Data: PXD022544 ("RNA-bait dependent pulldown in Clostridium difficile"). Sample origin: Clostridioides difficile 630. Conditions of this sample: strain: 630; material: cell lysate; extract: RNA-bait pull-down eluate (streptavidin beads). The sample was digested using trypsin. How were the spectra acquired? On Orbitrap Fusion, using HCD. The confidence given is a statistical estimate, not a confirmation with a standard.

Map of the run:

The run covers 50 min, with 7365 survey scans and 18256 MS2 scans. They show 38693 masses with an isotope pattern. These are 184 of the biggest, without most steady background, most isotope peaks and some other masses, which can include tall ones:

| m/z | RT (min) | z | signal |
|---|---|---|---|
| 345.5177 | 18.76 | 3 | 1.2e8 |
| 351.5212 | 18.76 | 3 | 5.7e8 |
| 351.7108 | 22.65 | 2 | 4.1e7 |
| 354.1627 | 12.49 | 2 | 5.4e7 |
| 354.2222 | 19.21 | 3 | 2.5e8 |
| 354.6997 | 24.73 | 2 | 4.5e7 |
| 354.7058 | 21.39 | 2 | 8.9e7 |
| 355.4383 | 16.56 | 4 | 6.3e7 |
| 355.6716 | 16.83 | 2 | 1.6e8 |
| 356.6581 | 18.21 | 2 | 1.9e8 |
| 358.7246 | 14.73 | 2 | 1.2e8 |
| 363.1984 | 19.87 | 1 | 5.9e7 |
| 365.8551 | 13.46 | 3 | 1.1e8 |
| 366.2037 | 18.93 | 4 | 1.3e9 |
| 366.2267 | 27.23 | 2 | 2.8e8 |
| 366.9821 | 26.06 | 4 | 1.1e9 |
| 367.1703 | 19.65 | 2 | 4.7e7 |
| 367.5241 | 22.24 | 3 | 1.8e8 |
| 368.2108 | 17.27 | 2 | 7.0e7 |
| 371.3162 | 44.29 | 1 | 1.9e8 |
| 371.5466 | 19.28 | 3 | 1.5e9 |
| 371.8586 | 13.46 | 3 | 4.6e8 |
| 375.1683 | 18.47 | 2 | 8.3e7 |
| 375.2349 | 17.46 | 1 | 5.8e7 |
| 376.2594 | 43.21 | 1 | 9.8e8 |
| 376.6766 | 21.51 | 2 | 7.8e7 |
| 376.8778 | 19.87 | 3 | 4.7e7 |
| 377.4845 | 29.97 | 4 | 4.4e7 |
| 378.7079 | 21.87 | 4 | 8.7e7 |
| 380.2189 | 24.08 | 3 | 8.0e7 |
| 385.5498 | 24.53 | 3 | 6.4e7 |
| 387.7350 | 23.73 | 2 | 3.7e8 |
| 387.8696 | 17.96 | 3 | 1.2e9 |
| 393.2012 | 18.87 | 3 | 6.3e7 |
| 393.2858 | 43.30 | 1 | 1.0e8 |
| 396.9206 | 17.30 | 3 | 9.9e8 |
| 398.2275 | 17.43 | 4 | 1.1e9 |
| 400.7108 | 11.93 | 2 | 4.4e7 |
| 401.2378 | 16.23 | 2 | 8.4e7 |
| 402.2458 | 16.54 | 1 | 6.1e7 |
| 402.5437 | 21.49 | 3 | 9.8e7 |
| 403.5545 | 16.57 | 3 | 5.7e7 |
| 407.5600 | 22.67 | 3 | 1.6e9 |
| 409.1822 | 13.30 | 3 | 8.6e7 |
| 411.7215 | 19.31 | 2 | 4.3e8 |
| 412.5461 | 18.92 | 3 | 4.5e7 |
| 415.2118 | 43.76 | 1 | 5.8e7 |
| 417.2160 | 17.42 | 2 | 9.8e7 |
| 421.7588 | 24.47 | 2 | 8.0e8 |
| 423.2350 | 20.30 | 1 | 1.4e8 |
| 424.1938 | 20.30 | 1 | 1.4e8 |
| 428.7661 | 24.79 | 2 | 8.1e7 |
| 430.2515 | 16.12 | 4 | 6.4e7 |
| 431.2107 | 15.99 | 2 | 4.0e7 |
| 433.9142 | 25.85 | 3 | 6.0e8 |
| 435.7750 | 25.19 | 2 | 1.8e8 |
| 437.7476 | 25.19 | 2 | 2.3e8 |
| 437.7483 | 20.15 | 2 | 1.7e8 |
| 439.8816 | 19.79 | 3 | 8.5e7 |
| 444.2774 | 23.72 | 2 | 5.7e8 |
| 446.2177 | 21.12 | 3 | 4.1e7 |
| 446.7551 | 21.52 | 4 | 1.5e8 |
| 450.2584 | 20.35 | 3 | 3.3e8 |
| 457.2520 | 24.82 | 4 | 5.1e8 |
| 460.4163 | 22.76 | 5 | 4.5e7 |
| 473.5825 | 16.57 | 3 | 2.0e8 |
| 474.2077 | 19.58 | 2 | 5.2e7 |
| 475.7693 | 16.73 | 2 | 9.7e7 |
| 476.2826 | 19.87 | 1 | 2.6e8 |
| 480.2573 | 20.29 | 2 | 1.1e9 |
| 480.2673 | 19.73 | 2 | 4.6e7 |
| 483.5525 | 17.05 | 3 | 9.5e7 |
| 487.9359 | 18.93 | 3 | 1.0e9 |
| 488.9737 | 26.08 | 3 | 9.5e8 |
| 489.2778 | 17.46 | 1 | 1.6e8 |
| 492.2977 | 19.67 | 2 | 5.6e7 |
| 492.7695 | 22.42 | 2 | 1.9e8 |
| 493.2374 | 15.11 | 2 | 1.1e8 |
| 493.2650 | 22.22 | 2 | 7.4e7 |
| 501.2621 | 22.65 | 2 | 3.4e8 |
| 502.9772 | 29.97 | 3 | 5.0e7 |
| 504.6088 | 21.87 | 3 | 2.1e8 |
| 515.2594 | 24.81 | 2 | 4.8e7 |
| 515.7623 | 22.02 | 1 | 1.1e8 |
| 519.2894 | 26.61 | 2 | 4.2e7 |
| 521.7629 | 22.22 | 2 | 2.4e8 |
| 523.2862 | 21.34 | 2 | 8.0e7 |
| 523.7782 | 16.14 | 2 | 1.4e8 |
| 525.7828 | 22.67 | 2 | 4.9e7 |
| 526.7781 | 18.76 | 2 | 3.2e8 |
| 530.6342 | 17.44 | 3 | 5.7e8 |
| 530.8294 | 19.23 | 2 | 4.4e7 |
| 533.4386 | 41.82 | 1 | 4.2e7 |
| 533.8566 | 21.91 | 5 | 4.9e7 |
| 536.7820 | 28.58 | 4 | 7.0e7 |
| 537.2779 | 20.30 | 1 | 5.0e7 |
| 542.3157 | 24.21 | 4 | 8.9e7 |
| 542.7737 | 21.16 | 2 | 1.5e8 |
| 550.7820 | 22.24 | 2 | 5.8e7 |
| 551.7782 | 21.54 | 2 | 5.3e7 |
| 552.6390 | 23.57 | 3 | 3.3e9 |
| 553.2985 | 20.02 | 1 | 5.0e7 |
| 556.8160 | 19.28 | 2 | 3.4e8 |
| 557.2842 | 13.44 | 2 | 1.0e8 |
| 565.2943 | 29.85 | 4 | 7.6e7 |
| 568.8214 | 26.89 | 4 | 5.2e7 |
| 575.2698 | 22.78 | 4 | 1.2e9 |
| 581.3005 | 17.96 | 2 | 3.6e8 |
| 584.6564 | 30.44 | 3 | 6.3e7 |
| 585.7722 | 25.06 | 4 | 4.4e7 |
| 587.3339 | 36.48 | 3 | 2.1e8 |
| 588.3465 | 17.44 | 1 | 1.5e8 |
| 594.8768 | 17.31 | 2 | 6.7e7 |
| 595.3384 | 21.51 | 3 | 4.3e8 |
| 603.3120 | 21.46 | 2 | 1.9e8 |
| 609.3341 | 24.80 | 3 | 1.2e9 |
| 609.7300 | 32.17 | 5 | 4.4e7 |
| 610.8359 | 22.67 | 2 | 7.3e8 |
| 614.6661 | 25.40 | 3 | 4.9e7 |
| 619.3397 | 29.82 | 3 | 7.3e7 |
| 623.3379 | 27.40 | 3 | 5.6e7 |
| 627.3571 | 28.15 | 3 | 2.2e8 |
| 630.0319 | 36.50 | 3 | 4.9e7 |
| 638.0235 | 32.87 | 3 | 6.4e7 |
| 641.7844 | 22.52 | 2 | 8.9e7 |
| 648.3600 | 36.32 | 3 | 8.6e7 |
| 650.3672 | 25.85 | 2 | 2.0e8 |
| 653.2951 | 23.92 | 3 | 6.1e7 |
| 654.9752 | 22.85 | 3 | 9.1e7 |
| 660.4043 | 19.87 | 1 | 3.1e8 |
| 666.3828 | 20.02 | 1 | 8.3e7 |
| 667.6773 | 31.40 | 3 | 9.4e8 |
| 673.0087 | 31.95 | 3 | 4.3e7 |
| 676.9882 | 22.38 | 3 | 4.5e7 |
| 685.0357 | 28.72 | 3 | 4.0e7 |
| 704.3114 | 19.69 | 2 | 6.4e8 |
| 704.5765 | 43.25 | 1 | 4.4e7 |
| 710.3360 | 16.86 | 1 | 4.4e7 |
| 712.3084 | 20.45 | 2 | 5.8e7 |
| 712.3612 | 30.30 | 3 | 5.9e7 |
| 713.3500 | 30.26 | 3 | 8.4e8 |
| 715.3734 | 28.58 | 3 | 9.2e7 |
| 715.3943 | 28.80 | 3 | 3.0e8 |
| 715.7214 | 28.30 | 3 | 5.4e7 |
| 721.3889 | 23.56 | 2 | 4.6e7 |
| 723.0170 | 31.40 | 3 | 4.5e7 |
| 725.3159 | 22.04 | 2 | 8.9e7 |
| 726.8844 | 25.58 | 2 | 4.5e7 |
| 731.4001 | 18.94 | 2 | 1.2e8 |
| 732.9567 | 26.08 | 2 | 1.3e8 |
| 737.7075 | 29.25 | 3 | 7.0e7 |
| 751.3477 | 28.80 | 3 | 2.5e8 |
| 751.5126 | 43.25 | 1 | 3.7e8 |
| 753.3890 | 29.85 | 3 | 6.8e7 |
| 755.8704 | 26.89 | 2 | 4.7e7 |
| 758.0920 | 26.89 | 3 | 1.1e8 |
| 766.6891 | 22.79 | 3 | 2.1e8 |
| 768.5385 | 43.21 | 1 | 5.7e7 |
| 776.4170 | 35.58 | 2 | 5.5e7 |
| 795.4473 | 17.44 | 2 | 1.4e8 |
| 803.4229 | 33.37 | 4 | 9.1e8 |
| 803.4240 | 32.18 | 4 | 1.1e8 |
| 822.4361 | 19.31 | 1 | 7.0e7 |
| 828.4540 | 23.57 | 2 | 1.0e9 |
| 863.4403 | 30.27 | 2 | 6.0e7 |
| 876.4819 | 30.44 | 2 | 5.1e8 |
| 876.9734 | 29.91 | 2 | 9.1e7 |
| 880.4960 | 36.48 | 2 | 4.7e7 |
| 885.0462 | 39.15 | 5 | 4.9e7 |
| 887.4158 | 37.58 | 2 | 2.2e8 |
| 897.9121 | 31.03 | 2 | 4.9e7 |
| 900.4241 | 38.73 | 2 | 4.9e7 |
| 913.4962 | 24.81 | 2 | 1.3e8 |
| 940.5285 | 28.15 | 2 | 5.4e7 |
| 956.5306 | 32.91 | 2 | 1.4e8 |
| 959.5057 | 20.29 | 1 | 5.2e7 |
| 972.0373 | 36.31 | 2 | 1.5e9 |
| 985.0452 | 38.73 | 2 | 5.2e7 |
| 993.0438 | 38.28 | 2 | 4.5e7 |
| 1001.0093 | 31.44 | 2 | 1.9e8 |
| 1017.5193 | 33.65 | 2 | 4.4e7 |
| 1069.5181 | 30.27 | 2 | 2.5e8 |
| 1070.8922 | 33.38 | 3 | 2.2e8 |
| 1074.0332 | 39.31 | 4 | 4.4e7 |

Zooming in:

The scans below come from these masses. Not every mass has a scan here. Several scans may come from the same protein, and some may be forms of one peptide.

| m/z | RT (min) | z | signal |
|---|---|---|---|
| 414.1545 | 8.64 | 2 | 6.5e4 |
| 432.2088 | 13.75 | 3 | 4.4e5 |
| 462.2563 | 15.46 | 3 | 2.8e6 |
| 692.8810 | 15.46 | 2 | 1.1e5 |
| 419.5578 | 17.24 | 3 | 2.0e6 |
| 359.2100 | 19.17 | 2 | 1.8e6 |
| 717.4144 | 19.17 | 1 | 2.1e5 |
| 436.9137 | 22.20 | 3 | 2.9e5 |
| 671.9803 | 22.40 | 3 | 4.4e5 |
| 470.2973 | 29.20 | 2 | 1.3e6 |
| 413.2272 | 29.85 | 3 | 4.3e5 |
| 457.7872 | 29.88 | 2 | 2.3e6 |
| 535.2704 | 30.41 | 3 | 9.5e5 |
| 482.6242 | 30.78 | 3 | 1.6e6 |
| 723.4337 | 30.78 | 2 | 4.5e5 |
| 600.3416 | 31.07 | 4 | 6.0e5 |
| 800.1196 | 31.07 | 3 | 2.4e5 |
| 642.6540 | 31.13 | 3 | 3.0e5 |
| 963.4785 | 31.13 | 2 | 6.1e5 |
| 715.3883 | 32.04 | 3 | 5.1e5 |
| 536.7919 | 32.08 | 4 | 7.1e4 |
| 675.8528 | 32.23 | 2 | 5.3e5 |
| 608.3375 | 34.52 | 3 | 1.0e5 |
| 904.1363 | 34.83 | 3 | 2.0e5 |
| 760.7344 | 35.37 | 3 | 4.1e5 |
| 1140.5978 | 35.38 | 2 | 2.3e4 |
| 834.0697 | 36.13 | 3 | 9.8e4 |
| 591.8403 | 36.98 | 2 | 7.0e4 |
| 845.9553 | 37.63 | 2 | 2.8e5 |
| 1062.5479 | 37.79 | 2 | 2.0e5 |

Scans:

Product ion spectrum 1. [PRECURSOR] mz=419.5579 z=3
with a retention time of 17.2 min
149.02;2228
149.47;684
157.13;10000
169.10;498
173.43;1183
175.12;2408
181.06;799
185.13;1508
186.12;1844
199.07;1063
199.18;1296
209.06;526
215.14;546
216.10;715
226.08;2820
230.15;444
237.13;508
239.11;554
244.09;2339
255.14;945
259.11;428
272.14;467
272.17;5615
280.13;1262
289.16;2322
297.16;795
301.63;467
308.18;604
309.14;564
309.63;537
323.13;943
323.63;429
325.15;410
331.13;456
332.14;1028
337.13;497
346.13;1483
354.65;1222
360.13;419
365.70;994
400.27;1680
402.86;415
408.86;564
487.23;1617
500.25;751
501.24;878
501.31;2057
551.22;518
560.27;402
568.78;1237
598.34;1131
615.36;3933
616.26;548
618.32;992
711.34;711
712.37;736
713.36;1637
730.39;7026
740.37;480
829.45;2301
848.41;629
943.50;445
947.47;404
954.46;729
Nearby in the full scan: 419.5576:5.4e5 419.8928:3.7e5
Best match: AIENVDNTKPR (99%)
What each peak is: y(1) (175.12), y(2) (272.17), y(3) (400.27), y(4) (501.31), y(5) (615.36), y(5)++ (308.18), y(6) (730.39), y(6)++ (365.70), y(7) (829.45), y(8) (943.50), b(2) (185.13), y(2)-NH3 (255.14), y(6)-H2O (712.37), y(6)-NH3 (713.36), a(2) (157.13), int NT (216.10), int EN-H2O (226.08), int TK (230.15), int EN (244.09), int DNT (331.13)

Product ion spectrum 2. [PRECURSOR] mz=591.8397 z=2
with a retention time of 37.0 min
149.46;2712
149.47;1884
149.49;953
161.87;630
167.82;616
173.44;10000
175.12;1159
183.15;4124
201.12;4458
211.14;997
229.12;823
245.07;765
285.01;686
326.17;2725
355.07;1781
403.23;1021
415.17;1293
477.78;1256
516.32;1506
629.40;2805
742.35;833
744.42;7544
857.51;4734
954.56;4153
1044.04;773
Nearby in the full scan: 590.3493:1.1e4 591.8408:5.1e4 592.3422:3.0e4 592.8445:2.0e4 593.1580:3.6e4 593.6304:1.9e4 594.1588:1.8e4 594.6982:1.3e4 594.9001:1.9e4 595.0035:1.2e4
Best match: DLPLDILVER (99%)
What each peak is: y(1) (175.12), y(3) (403.23), y(4) (516.32), y(5) (629.40), y(6) (744.42), y(7) (857.51), y(8) (954.56), y(8)++ (477.78), b(2) (229.12), b(3) (326.17), a(2) (201.12), int LP-CO (183.15), int LP (211.14)

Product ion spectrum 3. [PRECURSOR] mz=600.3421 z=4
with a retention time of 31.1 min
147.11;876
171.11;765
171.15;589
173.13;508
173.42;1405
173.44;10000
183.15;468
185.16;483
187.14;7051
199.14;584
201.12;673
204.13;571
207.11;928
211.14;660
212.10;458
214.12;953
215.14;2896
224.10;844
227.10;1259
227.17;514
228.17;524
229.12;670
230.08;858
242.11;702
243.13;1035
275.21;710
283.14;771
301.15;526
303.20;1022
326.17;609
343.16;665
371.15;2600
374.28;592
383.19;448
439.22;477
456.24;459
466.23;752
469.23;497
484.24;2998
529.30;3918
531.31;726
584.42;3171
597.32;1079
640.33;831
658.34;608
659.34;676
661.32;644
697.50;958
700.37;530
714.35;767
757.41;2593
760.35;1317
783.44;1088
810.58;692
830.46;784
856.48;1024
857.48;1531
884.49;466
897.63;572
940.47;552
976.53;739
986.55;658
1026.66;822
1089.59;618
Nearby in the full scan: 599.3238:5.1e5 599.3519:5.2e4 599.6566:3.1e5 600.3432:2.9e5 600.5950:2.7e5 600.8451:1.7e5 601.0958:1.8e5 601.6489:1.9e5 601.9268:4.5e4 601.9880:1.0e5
Best match: TIVN(deam)SVNGKEESLESILPIVKK (45%); TIVNSVN(deam)GKEESLESILPIVKK (45%)
What each peak is, taking the likeliest candidate: y(1) (147.11), y(2) (275.21), y(3) (374.28), y(5) (584.42), y(6) (697.50), y(7) (810.58), y(8) (897.63), y(9) (1026.66), b(2) (215.14), b(6)-H2O (597.32), a(2) (187.14), int SVN-H2O (283.14), int SVN (301.15)

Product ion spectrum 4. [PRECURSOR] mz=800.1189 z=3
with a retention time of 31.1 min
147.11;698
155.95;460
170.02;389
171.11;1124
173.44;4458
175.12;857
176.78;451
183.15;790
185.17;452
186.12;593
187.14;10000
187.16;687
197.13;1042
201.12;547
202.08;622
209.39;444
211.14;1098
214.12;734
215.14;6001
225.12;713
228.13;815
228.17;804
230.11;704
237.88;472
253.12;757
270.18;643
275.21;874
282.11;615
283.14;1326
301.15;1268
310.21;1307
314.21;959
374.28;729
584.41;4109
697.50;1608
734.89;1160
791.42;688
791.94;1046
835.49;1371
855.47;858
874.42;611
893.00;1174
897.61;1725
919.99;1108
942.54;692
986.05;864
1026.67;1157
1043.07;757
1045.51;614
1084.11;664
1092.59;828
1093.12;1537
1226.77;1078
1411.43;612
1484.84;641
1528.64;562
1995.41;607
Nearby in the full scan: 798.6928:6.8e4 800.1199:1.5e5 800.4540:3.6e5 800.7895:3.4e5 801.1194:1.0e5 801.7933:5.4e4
Best match: TIVNSVN(deam)GKEESLESILPIVKK (99%)
What each peak is: y(1) (147.11), y(2) (275.21), y(3) (374.28), y(5) (584.41), y(6) (697.50), y(8) (897.61), y(9) (1026.67), y(11) (1226.77), y(13) (1484.84), y(15)++ (835.49), y(16)++ (893.00), y(17)++ (942.54), y(18)++ (986.05), y(19)++ (1043.07), y(20)++ (1092.59), b(2) (215.14), b(3) (314.21), y(20)-NH3++ (1084.11), b(2)-H2O (197.13), a(2) (187.14), int LP-CO (183.15), int GK (186.12), int SL (201.12), int NS (202.08), int LP (211.14), int VN (214.12), int VK (228.17), int VNS-H2O (283.14), int VNS (301.15), int PIV (310.21)

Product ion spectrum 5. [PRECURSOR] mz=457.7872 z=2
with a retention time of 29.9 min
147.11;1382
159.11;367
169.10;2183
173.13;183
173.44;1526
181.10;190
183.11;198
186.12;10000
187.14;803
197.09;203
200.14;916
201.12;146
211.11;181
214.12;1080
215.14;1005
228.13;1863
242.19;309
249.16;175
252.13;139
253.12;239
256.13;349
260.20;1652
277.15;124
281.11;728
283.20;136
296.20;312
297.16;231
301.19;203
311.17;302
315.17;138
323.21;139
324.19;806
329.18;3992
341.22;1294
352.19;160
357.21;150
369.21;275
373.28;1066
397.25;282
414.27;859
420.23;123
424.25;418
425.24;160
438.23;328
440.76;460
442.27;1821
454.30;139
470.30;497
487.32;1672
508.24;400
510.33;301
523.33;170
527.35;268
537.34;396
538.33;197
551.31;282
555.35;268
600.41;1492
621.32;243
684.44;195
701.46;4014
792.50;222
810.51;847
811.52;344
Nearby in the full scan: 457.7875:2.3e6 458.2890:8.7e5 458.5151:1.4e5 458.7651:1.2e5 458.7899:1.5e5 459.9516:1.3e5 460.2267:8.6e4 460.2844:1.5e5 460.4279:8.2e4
Best match: NVTLNLLK (99%)
What each peak is: y(1) (147.11), y(2) (260.20), y(3) (373.28), y(4) (487.32), y(5) (600.41), y(6) (701.46), b(2) (214.12), b(3) (315.17), y(2)-H2O (242.19), y(4)-NH3 (470.30), y(6)-NH3 (684.44), b(2)-NH3 (197.09), b(3)-H2O (297.16), a(2) (186.12), int VT-CO (173.13), int VT-H2O (183.11), int TL-CO (187.14), int LN-CO (200.14), int VT (201.12), int TL (215.14), int LN (228.13), int TLN-H2O (311.17), int TLN (329.18), int LNL (341.22), int TLNL (442.27), int LNLL (454.30)

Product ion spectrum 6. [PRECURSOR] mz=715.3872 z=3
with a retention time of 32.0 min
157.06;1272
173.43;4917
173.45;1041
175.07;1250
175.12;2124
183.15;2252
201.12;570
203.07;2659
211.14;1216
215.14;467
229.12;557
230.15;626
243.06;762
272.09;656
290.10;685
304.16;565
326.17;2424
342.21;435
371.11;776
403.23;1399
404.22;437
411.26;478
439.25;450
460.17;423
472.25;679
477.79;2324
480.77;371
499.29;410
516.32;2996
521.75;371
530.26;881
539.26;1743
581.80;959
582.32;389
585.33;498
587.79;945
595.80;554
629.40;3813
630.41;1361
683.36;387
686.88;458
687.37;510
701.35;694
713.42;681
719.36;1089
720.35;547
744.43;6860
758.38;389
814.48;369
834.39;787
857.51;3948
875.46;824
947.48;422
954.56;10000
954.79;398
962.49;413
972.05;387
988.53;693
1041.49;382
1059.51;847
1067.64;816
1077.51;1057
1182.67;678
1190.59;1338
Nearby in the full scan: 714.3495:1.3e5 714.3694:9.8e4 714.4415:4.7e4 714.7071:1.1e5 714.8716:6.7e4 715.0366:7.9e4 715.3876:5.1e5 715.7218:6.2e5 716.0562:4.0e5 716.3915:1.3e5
Against scan 2, the neutral mass is about 961.47 Da heavier. Shared peaks include scan 2's y(1), y(3), y(4), y(5), y(6), y(7), y(8) and y(8)++. Shifted by that mass: scan 2's b(2) to 1190.59 (b(11) here).
Best match: SDSSTKIDKDLPLDILVER (99%)
What each peak is: y(1) (175.12), y(2) (304.16), y(3) (403.23), y(4) (516.32), y(5) (629.40), y(6) (744.43), y(7) (857.51), y(8) (954.56), y(8)++ (477.79), y(9) (1067.64), y(10) (1182.67), b(2) (203.07), b(3) (290.10), b(7) (719.36), b(8) (834.39), b(10) (1077.51), b(10)++ (539.26), b(11) (1190.59), b(11)++ (595.80), b(14)++ (758.38), y(4)-NH3 (499.29), b(3)-H2O (272.09), b(5)-H2O (460.17), b(7)-H2O (701.35), b(10)-H2O (1059.51), b(10)-H2O++ (530.26), a(2) (175.07), int LP-CO (183.15), int ID-CO (201.12), int LP (211.14), int ID (229.12), int TK (230.15), int DLP (326.17), int DLPL (439.25)

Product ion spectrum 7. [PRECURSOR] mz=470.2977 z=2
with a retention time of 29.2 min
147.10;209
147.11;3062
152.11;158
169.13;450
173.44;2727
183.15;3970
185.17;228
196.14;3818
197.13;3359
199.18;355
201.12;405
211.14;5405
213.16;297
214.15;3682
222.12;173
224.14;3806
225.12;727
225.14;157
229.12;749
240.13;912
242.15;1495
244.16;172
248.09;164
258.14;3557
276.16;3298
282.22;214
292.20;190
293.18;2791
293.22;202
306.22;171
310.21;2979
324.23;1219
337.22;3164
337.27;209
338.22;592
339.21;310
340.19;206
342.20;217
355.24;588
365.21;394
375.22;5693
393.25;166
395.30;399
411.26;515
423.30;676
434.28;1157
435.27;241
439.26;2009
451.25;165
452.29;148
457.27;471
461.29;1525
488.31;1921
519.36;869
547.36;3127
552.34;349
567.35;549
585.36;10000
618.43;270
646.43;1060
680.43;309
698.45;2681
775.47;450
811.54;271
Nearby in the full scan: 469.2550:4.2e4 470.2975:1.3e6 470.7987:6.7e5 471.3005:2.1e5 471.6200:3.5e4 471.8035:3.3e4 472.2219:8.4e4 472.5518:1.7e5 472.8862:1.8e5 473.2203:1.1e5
Best match: QLLPIVEK (99%)
What each peak is: y(1) (147.11), y(2) (276.16), y(3) (375.22), y(4) (488.31), y(5) (585.36), y(5)++ (293.18), y(6) (698.45), y(7) (811.54), b(2) (242.15), b(3) (355.24), b(4) (452.29), y(2)-H2O (258.14), y(5)-H2O (567.35), y(6)-H2O (680.43), b(2)-H2O (224.14), b(2)-NH3 (225.12), b(3)-H2O (337.22), b(4)-H2O (434.28), b(5)-H2O (547.36), b(6)-H2O (646.43), b(7)-H2O (775.47), a(2) (214.15), precursor-H2O++ (461.29), int LP-CO (183.15), int IV-CO (185.17), int VE-CO (201.12), int LP (211.14), int IV (213.16), int VE (229.12), int PIV (310.21), int LLP (324.23), int IVE (342.20), int LPIV (423.30), int PIVE (439.26)

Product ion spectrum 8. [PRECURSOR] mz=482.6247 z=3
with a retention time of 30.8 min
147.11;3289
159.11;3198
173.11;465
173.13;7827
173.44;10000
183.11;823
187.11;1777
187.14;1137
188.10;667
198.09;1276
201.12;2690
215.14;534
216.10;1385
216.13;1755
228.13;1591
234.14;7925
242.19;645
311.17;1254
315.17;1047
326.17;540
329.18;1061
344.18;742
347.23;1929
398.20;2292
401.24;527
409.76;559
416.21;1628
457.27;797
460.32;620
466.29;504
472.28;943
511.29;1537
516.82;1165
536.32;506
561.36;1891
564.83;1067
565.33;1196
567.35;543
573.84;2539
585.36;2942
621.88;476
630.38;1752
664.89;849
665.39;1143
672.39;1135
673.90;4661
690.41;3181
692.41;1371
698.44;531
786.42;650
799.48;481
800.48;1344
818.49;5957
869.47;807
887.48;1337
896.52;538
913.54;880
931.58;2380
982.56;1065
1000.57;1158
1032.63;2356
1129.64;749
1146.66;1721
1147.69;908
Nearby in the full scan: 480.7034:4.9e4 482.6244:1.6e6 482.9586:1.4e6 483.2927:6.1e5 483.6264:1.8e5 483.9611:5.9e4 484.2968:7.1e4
Best match: VSLNTIKETLLSK (99%)
What each peak is: y(1) (147.11), y(2) (234.14), y(3) (347.23), y(5) (561.36), y(6) (690.41), y(7) (818.49), y(7)++ (409.76), y(8) (931.58), y(8)++ (466.29), y(9) (1032.63), y(9)++ (516.82), y(10) (1146.66), y(10)++ (573.84), y(11)++ (630.38), y(12)++ (673.90), b(2) (187.11), y(2)-H2O (216.13), y(6)-H2O (672.39), y(7)-H2O (800.48), y(7)-NH3++ (401.24), y(10)-NH3 (1129.64), y(10)-H2O++ (564.83), y(10)-NH3++ (565.33), y(12)-H2O++ (664.89), y(12)-NH3++ (665.39), a(2) (159.11), int SL-CO (173.13), int SL-H2O (183.11), int TI-CO (187.14), int NT-CO (188.10), int NT-H2O (198.09), int SL (201.12), int TI (215.14), int NT (216.10), int LN (228.13), int IK (242.19), int LNT-H2O (311.17), int SLN (315.17), int ETL-H2O (326.17), int LNT (329.18), int ETL (344.18), int SLNT (416.21), int ETLL (457.27), int TIKE (472.28)

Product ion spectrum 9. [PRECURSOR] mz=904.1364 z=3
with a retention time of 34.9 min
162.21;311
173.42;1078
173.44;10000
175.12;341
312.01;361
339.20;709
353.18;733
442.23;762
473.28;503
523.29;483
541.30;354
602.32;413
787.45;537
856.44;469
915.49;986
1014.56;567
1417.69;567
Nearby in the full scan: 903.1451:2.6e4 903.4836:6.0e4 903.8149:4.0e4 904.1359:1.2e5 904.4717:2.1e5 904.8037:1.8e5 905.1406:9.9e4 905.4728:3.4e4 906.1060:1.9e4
Best match: EIQAVVDTPLQVDSSNVEALEQGLR (90%)
What each peak is: y(1) (175.12), y(4) (473.28), y(5) (602.32), y(8) (915.49), y(9) (1014.56), y(13) (1417.69), b(4) (442.23), b(5) (541.30), b(8) (856.44), b(3)-H2O (353.18), b(5)-H2O (523.29), int PLQ (339.20)

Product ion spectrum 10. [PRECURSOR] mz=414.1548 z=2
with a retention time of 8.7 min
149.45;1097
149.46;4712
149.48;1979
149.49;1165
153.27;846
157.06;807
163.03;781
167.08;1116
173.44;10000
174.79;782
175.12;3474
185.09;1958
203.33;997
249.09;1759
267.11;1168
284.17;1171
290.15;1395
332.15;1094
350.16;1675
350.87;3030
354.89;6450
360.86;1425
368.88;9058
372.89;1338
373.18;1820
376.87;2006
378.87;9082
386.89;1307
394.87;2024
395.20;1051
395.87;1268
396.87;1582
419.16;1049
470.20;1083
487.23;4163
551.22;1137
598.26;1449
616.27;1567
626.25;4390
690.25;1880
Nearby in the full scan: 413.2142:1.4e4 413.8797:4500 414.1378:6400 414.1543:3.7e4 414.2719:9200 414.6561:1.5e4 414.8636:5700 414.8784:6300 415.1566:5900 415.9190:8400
Best match: no reliable match

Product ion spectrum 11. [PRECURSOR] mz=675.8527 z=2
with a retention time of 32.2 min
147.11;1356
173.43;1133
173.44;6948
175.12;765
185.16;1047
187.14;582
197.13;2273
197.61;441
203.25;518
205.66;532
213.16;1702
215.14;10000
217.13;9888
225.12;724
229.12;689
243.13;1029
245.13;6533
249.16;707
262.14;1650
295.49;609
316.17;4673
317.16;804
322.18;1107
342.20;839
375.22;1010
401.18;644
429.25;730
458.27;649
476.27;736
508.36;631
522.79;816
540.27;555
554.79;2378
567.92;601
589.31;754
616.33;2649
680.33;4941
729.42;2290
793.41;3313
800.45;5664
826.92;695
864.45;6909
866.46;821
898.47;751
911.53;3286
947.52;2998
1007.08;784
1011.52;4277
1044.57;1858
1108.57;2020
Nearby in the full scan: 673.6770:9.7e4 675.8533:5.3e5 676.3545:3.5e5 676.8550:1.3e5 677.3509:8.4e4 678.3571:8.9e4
Best match: EIPFALGM(ox)TIDK (99%)
What each peak is: y(1) (147.11), y(2) (262.14), y(3) (375.22), y(4) (476.27), y(6) (680.33), y(7) (793.41), y(8) (864.45), y(9) (1011.52), y(10) (1108.57), y(10)++ (554.79), b(2) (243.13), y(4)-H2O (458.27), y(6)-CH4SO (616.33), y(8)-CH4SO (800.45), y(9)-CH4SO (947.52), y(10)-CH4SO (1044.57), y(10)-CH4SO++ (522.79), b(2)-H2O (225.12), b(3)-H2O (322.18), b(5)-H2O (540.27), a(2) (215.14), int PFA (316.17)

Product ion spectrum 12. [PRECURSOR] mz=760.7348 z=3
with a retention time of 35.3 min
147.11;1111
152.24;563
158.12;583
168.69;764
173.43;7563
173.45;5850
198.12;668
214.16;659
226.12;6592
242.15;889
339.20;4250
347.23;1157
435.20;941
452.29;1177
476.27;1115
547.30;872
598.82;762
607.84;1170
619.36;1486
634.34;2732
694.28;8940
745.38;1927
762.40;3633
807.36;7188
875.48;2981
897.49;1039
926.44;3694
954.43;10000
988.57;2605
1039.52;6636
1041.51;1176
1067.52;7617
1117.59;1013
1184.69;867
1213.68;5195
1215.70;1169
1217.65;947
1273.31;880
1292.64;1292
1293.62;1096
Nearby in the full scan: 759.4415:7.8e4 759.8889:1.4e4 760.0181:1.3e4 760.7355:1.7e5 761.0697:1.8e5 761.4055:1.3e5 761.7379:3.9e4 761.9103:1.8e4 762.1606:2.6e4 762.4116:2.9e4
Best match: RYDSGDIFLPQLIQSAETVK (99%)
What each peak is: y(1) (147.11), y(3) (347.23), y(4) (476.27), y(5) (547.30), y(6) (634.34), y(7) (762.40), y(8) (875.48), y(9) (988.57), y(11) (1213.68), b(3) (435.20), b(6) (694.28), b(7) (807.36), b(8) (954.43), b(9) (1067.52), y(7)-NH3 (745.38), a(8) (926.44), a(9) (1039.52), int PQ-CO (198.12), int PQ (226.12), int QL (242.15), int LPQ (339.20), int LPQL (452.29)

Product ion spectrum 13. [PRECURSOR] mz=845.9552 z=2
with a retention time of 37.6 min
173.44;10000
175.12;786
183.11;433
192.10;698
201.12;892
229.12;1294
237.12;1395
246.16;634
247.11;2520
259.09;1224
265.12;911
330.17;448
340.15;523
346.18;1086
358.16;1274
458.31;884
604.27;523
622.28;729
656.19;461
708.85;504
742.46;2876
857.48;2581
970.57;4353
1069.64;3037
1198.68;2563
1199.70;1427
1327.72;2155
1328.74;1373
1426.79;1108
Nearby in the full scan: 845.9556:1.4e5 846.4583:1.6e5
Best match: YTVEEVIDNAVLVAR (99%)
What each peak is: y(1) (175.12), y(2) (246.16), y(4) (458.31), y(7) (742.46), y(8) (857.48), y(9) (970.57), y(10) (1069.64), y(11) (1198.68), y(12) (1327.72), y(13) (1426.79), b(2) (265.12), b(5) (622.28), b(2)-H2O (247.11), b(3)-H2O (346.18), b(5)-H2O (604.27), a(2) (237.12), int TV-H2O (183.11), int TV (201.12), int VE (229.12), int EE (259.09), int TVE (330.17), int VEE-H2O (340.15), int VEE (358.16)

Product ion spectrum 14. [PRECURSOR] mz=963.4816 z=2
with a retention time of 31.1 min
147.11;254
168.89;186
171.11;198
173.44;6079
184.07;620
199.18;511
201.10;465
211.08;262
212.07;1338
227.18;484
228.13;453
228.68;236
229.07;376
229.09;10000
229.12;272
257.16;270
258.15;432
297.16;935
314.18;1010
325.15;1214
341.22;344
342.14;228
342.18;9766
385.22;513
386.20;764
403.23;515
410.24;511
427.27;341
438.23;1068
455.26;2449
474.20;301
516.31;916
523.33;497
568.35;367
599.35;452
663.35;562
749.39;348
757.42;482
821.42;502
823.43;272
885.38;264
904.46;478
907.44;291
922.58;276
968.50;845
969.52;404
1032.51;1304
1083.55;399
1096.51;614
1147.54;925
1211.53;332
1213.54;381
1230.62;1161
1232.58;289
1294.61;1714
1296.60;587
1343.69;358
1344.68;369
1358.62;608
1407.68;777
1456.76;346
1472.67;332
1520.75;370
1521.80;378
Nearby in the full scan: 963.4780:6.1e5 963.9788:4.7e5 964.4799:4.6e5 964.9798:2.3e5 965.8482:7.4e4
Best match: NNILIFDGAM(ox)GTM(ox)LQQK (99%)
What each peak is: y(1) (147.11), y(3) (403.23), y(4) (516.31), y(5) (663.35), y(7) (821.42), y(10) (1096.51), y(11) (1211.53), y(12) (1358.62), b(2) (229.09), b(3) (342.18), b(4) (455.26), b(5) (568.35), y(2)-H2O (257.16), y(2)-NH3 (258.15), y(3)-H2O (385.22), y(3)-NH3 (386.20), y(5)-CH4SO (599.35), y(7)-CH4SO (757.42), y(8)-CH4SO (904.46), y(10)-CH4SO (1032.51), y(11)-CH4SO (1147.54), y(12)-CH4SO (1294.61), b(2)-H2O (211.08), b(2)-NH3 (212.07), b(3)-NH3 (325.15), b(4)-NH3 (438.23), a(2) (201.10), a(3) (314.18), a(4) (427.27), int IL-CO (199.18), int IL (227.18), int NI (228.13), int NIL (341.22)

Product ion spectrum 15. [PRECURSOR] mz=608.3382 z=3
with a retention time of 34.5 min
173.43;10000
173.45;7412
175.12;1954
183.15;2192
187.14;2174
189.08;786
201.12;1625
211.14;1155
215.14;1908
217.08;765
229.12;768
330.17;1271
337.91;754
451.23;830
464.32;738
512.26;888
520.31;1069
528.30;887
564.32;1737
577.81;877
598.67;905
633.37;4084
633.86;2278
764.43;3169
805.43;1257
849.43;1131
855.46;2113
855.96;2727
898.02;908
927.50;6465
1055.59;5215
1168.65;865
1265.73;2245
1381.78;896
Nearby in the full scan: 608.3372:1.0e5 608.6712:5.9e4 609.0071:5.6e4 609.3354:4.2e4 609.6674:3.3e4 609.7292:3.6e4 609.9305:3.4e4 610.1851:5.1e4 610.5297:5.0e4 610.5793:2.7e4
Best match: ITDIDPIKYSLLFER (99%)
What each peak is: y(1) (175.12), y(3) (451.23), y(4) (564.32), y(6) (764.43), y(7) (927.50), y(8) (1055.59), y(8)++ (528.30), y(9) (1168.65), y(10) (1265.73), y(10)++ (633.37), y(14)++ (855.46), b(2) (215.14), b(3) (330.17), a(2) (187.14), int PI-CO (183.15), int SL (201.12), int PI (211.14), int TD (217.08), int DI (229.12), y(14)++ iso1 (855.96)

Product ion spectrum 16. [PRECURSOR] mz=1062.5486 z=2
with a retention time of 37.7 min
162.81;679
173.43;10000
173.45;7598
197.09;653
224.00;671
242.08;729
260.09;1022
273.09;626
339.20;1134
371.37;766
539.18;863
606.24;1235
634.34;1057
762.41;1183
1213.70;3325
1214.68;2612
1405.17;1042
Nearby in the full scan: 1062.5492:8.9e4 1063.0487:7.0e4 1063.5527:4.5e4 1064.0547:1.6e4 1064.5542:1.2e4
Compared with scan 12, the neutral mass is about 156.10 Da lighter. The peaks in common include scan 12's y(6), y(7) and y(11).
Best match: YDSGDIFLPQLIQSAETVK (60%)
What each peak is: y(6) (634.34), y(7) (762.41), y(11) (1213.70)

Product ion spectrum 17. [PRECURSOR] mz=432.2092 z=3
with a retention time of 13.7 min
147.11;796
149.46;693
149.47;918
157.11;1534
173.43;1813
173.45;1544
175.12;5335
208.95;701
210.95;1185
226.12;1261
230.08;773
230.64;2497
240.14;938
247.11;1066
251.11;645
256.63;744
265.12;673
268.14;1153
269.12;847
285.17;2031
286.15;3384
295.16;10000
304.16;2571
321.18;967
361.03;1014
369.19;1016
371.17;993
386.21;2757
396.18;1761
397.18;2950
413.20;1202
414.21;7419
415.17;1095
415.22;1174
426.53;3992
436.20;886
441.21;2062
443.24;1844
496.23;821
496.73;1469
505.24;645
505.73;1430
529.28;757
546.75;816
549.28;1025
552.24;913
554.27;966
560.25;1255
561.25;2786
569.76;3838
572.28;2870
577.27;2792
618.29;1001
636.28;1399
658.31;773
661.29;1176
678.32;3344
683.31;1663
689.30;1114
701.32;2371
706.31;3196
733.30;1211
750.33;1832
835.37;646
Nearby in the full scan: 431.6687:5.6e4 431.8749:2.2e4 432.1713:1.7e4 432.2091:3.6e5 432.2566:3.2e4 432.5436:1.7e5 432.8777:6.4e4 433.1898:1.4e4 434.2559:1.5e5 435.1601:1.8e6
Best match: RQEYEERER (99%)
What each peak is: y(1) (175.12), y(2) (304.16), y(3)++ (230.64), y(4)++ (295.16), y(6)++ (441.21), y(7)++ (505.73), y(8)++ (569.76), b(2) (285.17), b(3) (414.21), b(4) (577.27), b(5) (706.31), b(7)++ (496.23), y(1)-H2O (157.11), y(2)-H2O (286.15), y(3)-NH3 (443.24), y(4)-NH3 (572.28), y(5)-NH3 (701.32), y(7)-H2O++ (496.73), y(8)-NH3++ (561.25), b(2)-NH3 (268.14), b(3)-NH3 (397.18), b(4)-NH3 (560.25), b(8)-NH3++ (552.24), a(3) (386.21), a(4) (549.28), a(5) (678.32), precursor-NH3+++ (426.53)

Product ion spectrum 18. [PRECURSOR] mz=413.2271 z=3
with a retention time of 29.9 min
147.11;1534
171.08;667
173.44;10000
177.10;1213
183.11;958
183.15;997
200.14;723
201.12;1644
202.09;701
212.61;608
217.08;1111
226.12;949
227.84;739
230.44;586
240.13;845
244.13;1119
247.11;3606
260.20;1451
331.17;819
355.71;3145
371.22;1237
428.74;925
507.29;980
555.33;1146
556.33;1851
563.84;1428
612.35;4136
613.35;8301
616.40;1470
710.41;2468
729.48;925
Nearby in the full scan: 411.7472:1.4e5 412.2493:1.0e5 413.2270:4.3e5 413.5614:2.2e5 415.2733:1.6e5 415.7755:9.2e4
Best match: none found

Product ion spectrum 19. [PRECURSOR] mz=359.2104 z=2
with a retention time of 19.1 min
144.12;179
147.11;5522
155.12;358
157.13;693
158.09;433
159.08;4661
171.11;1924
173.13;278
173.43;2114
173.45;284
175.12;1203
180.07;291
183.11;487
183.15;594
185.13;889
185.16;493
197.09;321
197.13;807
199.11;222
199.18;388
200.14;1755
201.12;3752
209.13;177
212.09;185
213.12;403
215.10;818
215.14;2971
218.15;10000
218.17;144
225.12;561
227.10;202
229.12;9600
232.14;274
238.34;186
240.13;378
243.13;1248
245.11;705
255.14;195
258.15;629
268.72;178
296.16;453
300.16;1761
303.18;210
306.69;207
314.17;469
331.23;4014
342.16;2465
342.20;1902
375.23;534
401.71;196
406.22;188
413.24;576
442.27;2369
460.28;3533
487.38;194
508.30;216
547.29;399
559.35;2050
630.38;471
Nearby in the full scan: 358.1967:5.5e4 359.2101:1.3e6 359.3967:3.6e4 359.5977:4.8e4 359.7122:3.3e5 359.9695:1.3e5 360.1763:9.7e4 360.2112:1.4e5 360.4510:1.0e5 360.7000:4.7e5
Best match: SAVEIAK (99%)
What each peak is: y(1) (147.11), y(2) (218.15), y(3) (331.23), y(4) (460.28), y(5) (559.35), y(6) (630.38), b(2) (159.08), y(2)-H2O (200.14), y(2)-NH3 (201.12), y(4)-H2O (442.27), b(3)-H2O (240.13), int IA-CO (157.13), int AV (171.11), int IA (185.13), int EI-CO (215.14), int EI-H2O (225.12), int VE (229.12), int EI (243.13), int EIA-H2O (296.16), int AVE (300.16), int EIA (314.17), int VEI (342.20), int AVEI (413.24)

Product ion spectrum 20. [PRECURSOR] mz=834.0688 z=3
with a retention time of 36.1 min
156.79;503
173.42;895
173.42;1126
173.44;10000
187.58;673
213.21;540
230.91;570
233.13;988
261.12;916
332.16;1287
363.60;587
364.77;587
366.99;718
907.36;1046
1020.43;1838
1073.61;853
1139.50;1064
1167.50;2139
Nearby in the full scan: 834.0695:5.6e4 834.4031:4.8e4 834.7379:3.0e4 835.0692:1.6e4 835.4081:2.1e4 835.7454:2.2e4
Best match: SREEM(ox)EELFPYALEAIDNTVK (60%)
What each peak is: b(7) (907.36), b(8) (1020.43), b(9) (1167.50), a(9) (1139.50)

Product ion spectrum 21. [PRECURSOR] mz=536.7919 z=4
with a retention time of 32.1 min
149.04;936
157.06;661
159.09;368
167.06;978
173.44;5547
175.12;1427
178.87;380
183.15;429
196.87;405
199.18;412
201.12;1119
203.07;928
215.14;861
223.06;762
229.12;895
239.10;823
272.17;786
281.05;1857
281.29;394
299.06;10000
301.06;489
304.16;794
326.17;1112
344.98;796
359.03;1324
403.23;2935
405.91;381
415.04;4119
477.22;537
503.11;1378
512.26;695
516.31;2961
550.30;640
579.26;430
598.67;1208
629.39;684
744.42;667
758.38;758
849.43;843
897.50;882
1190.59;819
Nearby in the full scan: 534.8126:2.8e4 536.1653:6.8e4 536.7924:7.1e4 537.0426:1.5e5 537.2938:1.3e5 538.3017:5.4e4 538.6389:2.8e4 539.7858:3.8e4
Same neutral mass as scan 6, at another charge and at about the same time. Recurring here: scan 6's b(11), b(14)++, y(1), y(2), y(3), y(4), y(5) and y(6).
Best match: SDSSTKIDKDLPLDILVER (90%)
What each peak is: y(1) (175.12), y(2) (304.16), y(3) (403.23), y(4) (516.31), y(5) (629.39), y(6) (744.42), b(2) (203.07), b(11) (1190.59), b(14)++ (758.38), int DLP (326.17)

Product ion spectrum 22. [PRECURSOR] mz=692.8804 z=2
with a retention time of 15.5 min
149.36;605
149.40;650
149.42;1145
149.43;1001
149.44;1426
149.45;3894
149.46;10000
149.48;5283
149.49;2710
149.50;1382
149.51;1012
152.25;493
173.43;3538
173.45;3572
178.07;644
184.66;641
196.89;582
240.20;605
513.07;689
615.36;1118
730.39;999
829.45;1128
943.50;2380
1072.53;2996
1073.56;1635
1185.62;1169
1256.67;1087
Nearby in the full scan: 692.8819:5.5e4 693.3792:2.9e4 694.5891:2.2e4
Compared with scan 1, the neutral mass is about 128.09 Da heavier. Recurring here: that scan's y(5), y(6), y(7) and y(8).
Best match: KAIENVDNTKPR (99%)
What each peak is: y(5) (615.36), y(6) (730.39), y(7) (829.45), y(8) (943.50), y(9) (1072.53), y(10) (1185.62), y(11) (1256.67)

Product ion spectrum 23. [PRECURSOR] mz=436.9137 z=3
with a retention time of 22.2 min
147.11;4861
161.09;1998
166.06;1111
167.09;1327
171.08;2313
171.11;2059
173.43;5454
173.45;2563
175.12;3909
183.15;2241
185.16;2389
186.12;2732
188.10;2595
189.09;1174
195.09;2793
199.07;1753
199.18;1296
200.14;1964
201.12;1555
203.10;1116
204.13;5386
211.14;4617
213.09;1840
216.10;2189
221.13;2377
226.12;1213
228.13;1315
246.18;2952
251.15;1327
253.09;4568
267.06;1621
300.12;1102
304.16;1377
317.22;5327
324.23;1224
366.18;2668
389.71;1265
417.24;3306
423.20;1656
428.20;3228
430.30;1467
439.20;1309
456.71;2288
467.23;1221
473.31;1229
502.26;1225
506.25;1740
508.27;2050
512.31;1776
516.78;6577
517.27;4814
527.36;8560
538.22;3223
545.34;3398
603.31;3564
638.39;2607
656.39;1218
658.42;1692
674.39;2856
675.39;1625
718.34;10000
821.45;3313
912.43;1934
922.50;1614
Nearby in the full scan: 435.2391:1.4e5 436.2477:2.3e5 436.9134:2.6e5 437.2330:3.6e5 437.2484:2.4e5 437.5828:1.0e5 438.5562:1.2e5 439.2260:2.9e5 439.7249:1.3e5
Best match: GDIHDIGKNIVK (90%)
What each peak is: y(1) (147.11), y(2) (246.18), y(4) (473.31), y(6) (658.42), y(9)++ (512.31), b(4) (423.20), b(5) (538.22)

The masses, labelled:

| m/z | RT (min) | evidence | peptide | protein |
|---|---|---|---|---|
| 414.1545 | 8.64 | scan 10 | not assigned | - |
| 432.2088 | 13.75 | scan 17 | RQEYEERER | dnaE |
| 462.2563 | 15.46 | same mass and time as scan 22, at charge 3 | KAIENVDNTKPR | Methionine synthase (Q181J6) |
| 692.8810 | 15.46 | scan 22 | KAIENVDNTKPR | Methionine synthase (Q181J6) |
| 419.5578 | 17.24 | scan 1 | AIENVDNTKPR | Methionine synthase (Q181J6) |
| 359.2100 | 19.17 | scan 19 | SAVEIAK | Methionine synthase (Q181J6) |
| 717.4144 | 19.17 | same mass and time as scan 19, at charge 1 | SAVEIAK | Methionine synthase (Q181J6) |
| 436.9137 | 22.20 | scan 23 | GDIHDIGKNIVK | Methionine synthase (Q181J6) |
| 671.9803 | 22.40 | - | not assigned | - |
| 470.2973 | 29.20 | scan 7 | QLLPIVEK | Methionine synthase (Q181J6) |
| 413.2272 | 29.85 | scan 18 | not assigned | - |
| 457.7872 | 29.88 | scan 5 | NVTLNLLK | Methionine synthase (Q181J6) |
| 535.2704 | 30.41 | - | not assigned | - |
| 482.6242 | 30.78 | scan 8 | VSLNTIKETLLSK | Methionine synthase (Q181J6) |
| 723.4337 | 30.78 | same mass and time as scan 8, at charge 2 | VSLNTIKETLLSK | Methionine synthase (Q181J6) |
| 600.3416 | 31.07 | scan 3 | TIVN(deam)SVNGKEESLESILPIVKK (uncertain) | Methionine synthase (Q181J6) |
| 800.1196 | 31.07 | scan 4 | TIVNSVN(deam)GKEESLESILPIVKK | Methionine synthase (Q181J6) |
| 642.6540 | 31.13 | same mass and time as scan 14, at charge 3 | NNILIFDGAM(ox)GTM(ox)LQQK | Methionine synthase (Q181J6) |
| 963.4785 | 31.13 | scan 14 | NNILIFDGAM(ox)GTM(ox)LQQK | Methionine synthase (Q181J6) |
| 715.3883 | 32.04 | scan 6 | SDSSTKIDKDLPLDILVER | Methionine synthase (Q181J6) |
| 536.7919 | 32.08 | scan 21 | SDSSTKIDKDLPLDILVER | Methionine synthase (Q181J6) |
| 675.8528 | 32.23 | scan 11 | EIPFALGM(ox)TIDK | dnaE |
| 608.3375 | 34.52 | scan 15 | ITDIDPIKYSLLFER | dnaE |
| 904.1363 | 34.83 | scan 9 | EIQAVVDTPLQVDSSNVEALEQGLR | Methionine synthase (Q181J6) |
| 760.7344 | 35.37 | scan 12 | RYDSGDIFLPQLIQSAETVK | Methionine synthase (Q181J6) |
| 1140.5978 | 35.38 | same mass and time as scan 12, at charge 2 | RYDSGDIFLPQLIQSAETVK | Methionine synthase (Q181J6) |
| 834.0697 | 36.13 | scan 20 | SREEM(ox)EELFPYALEAIDNTVK (uncertain) | dnaE, if the peptide is right |
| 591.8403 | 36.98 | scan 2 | DLPLDILVER | Methionine synthase (Q181J6) |
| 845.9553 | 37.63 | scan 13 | YTVEEVIDNAVLVAR | Methionine synthase (Q181J6) |
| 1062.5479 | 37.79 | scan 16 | YDSGDIFLPQLIQSAETVK (uncertain) | Methionine synthase (Q181J6), if the peptide is right |

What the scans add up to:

- Scans 1, 2, 3, 4, 5, 6, 7, 8, 9, 12, 13, 14, 19, 21, 22 and 23: 14 peptides of Methionine synthase (CD630_35960, Q181J6). These scans cover residues 9-25, 75-101, 213-220, 378-402, 408-429, 580-598, 606-613, 635-667, 684-695 and 784-790 of its 793 residues. Scan 16 may belong here too.
- Scans 11, 15 and 17: 3 peptides of DNA polymerase III subunit alpha (dnaE, Q180P3). These scans cover residues 373-387, 459-470 and 945-953 of its 1189 residues. Scan 20 may belong here too.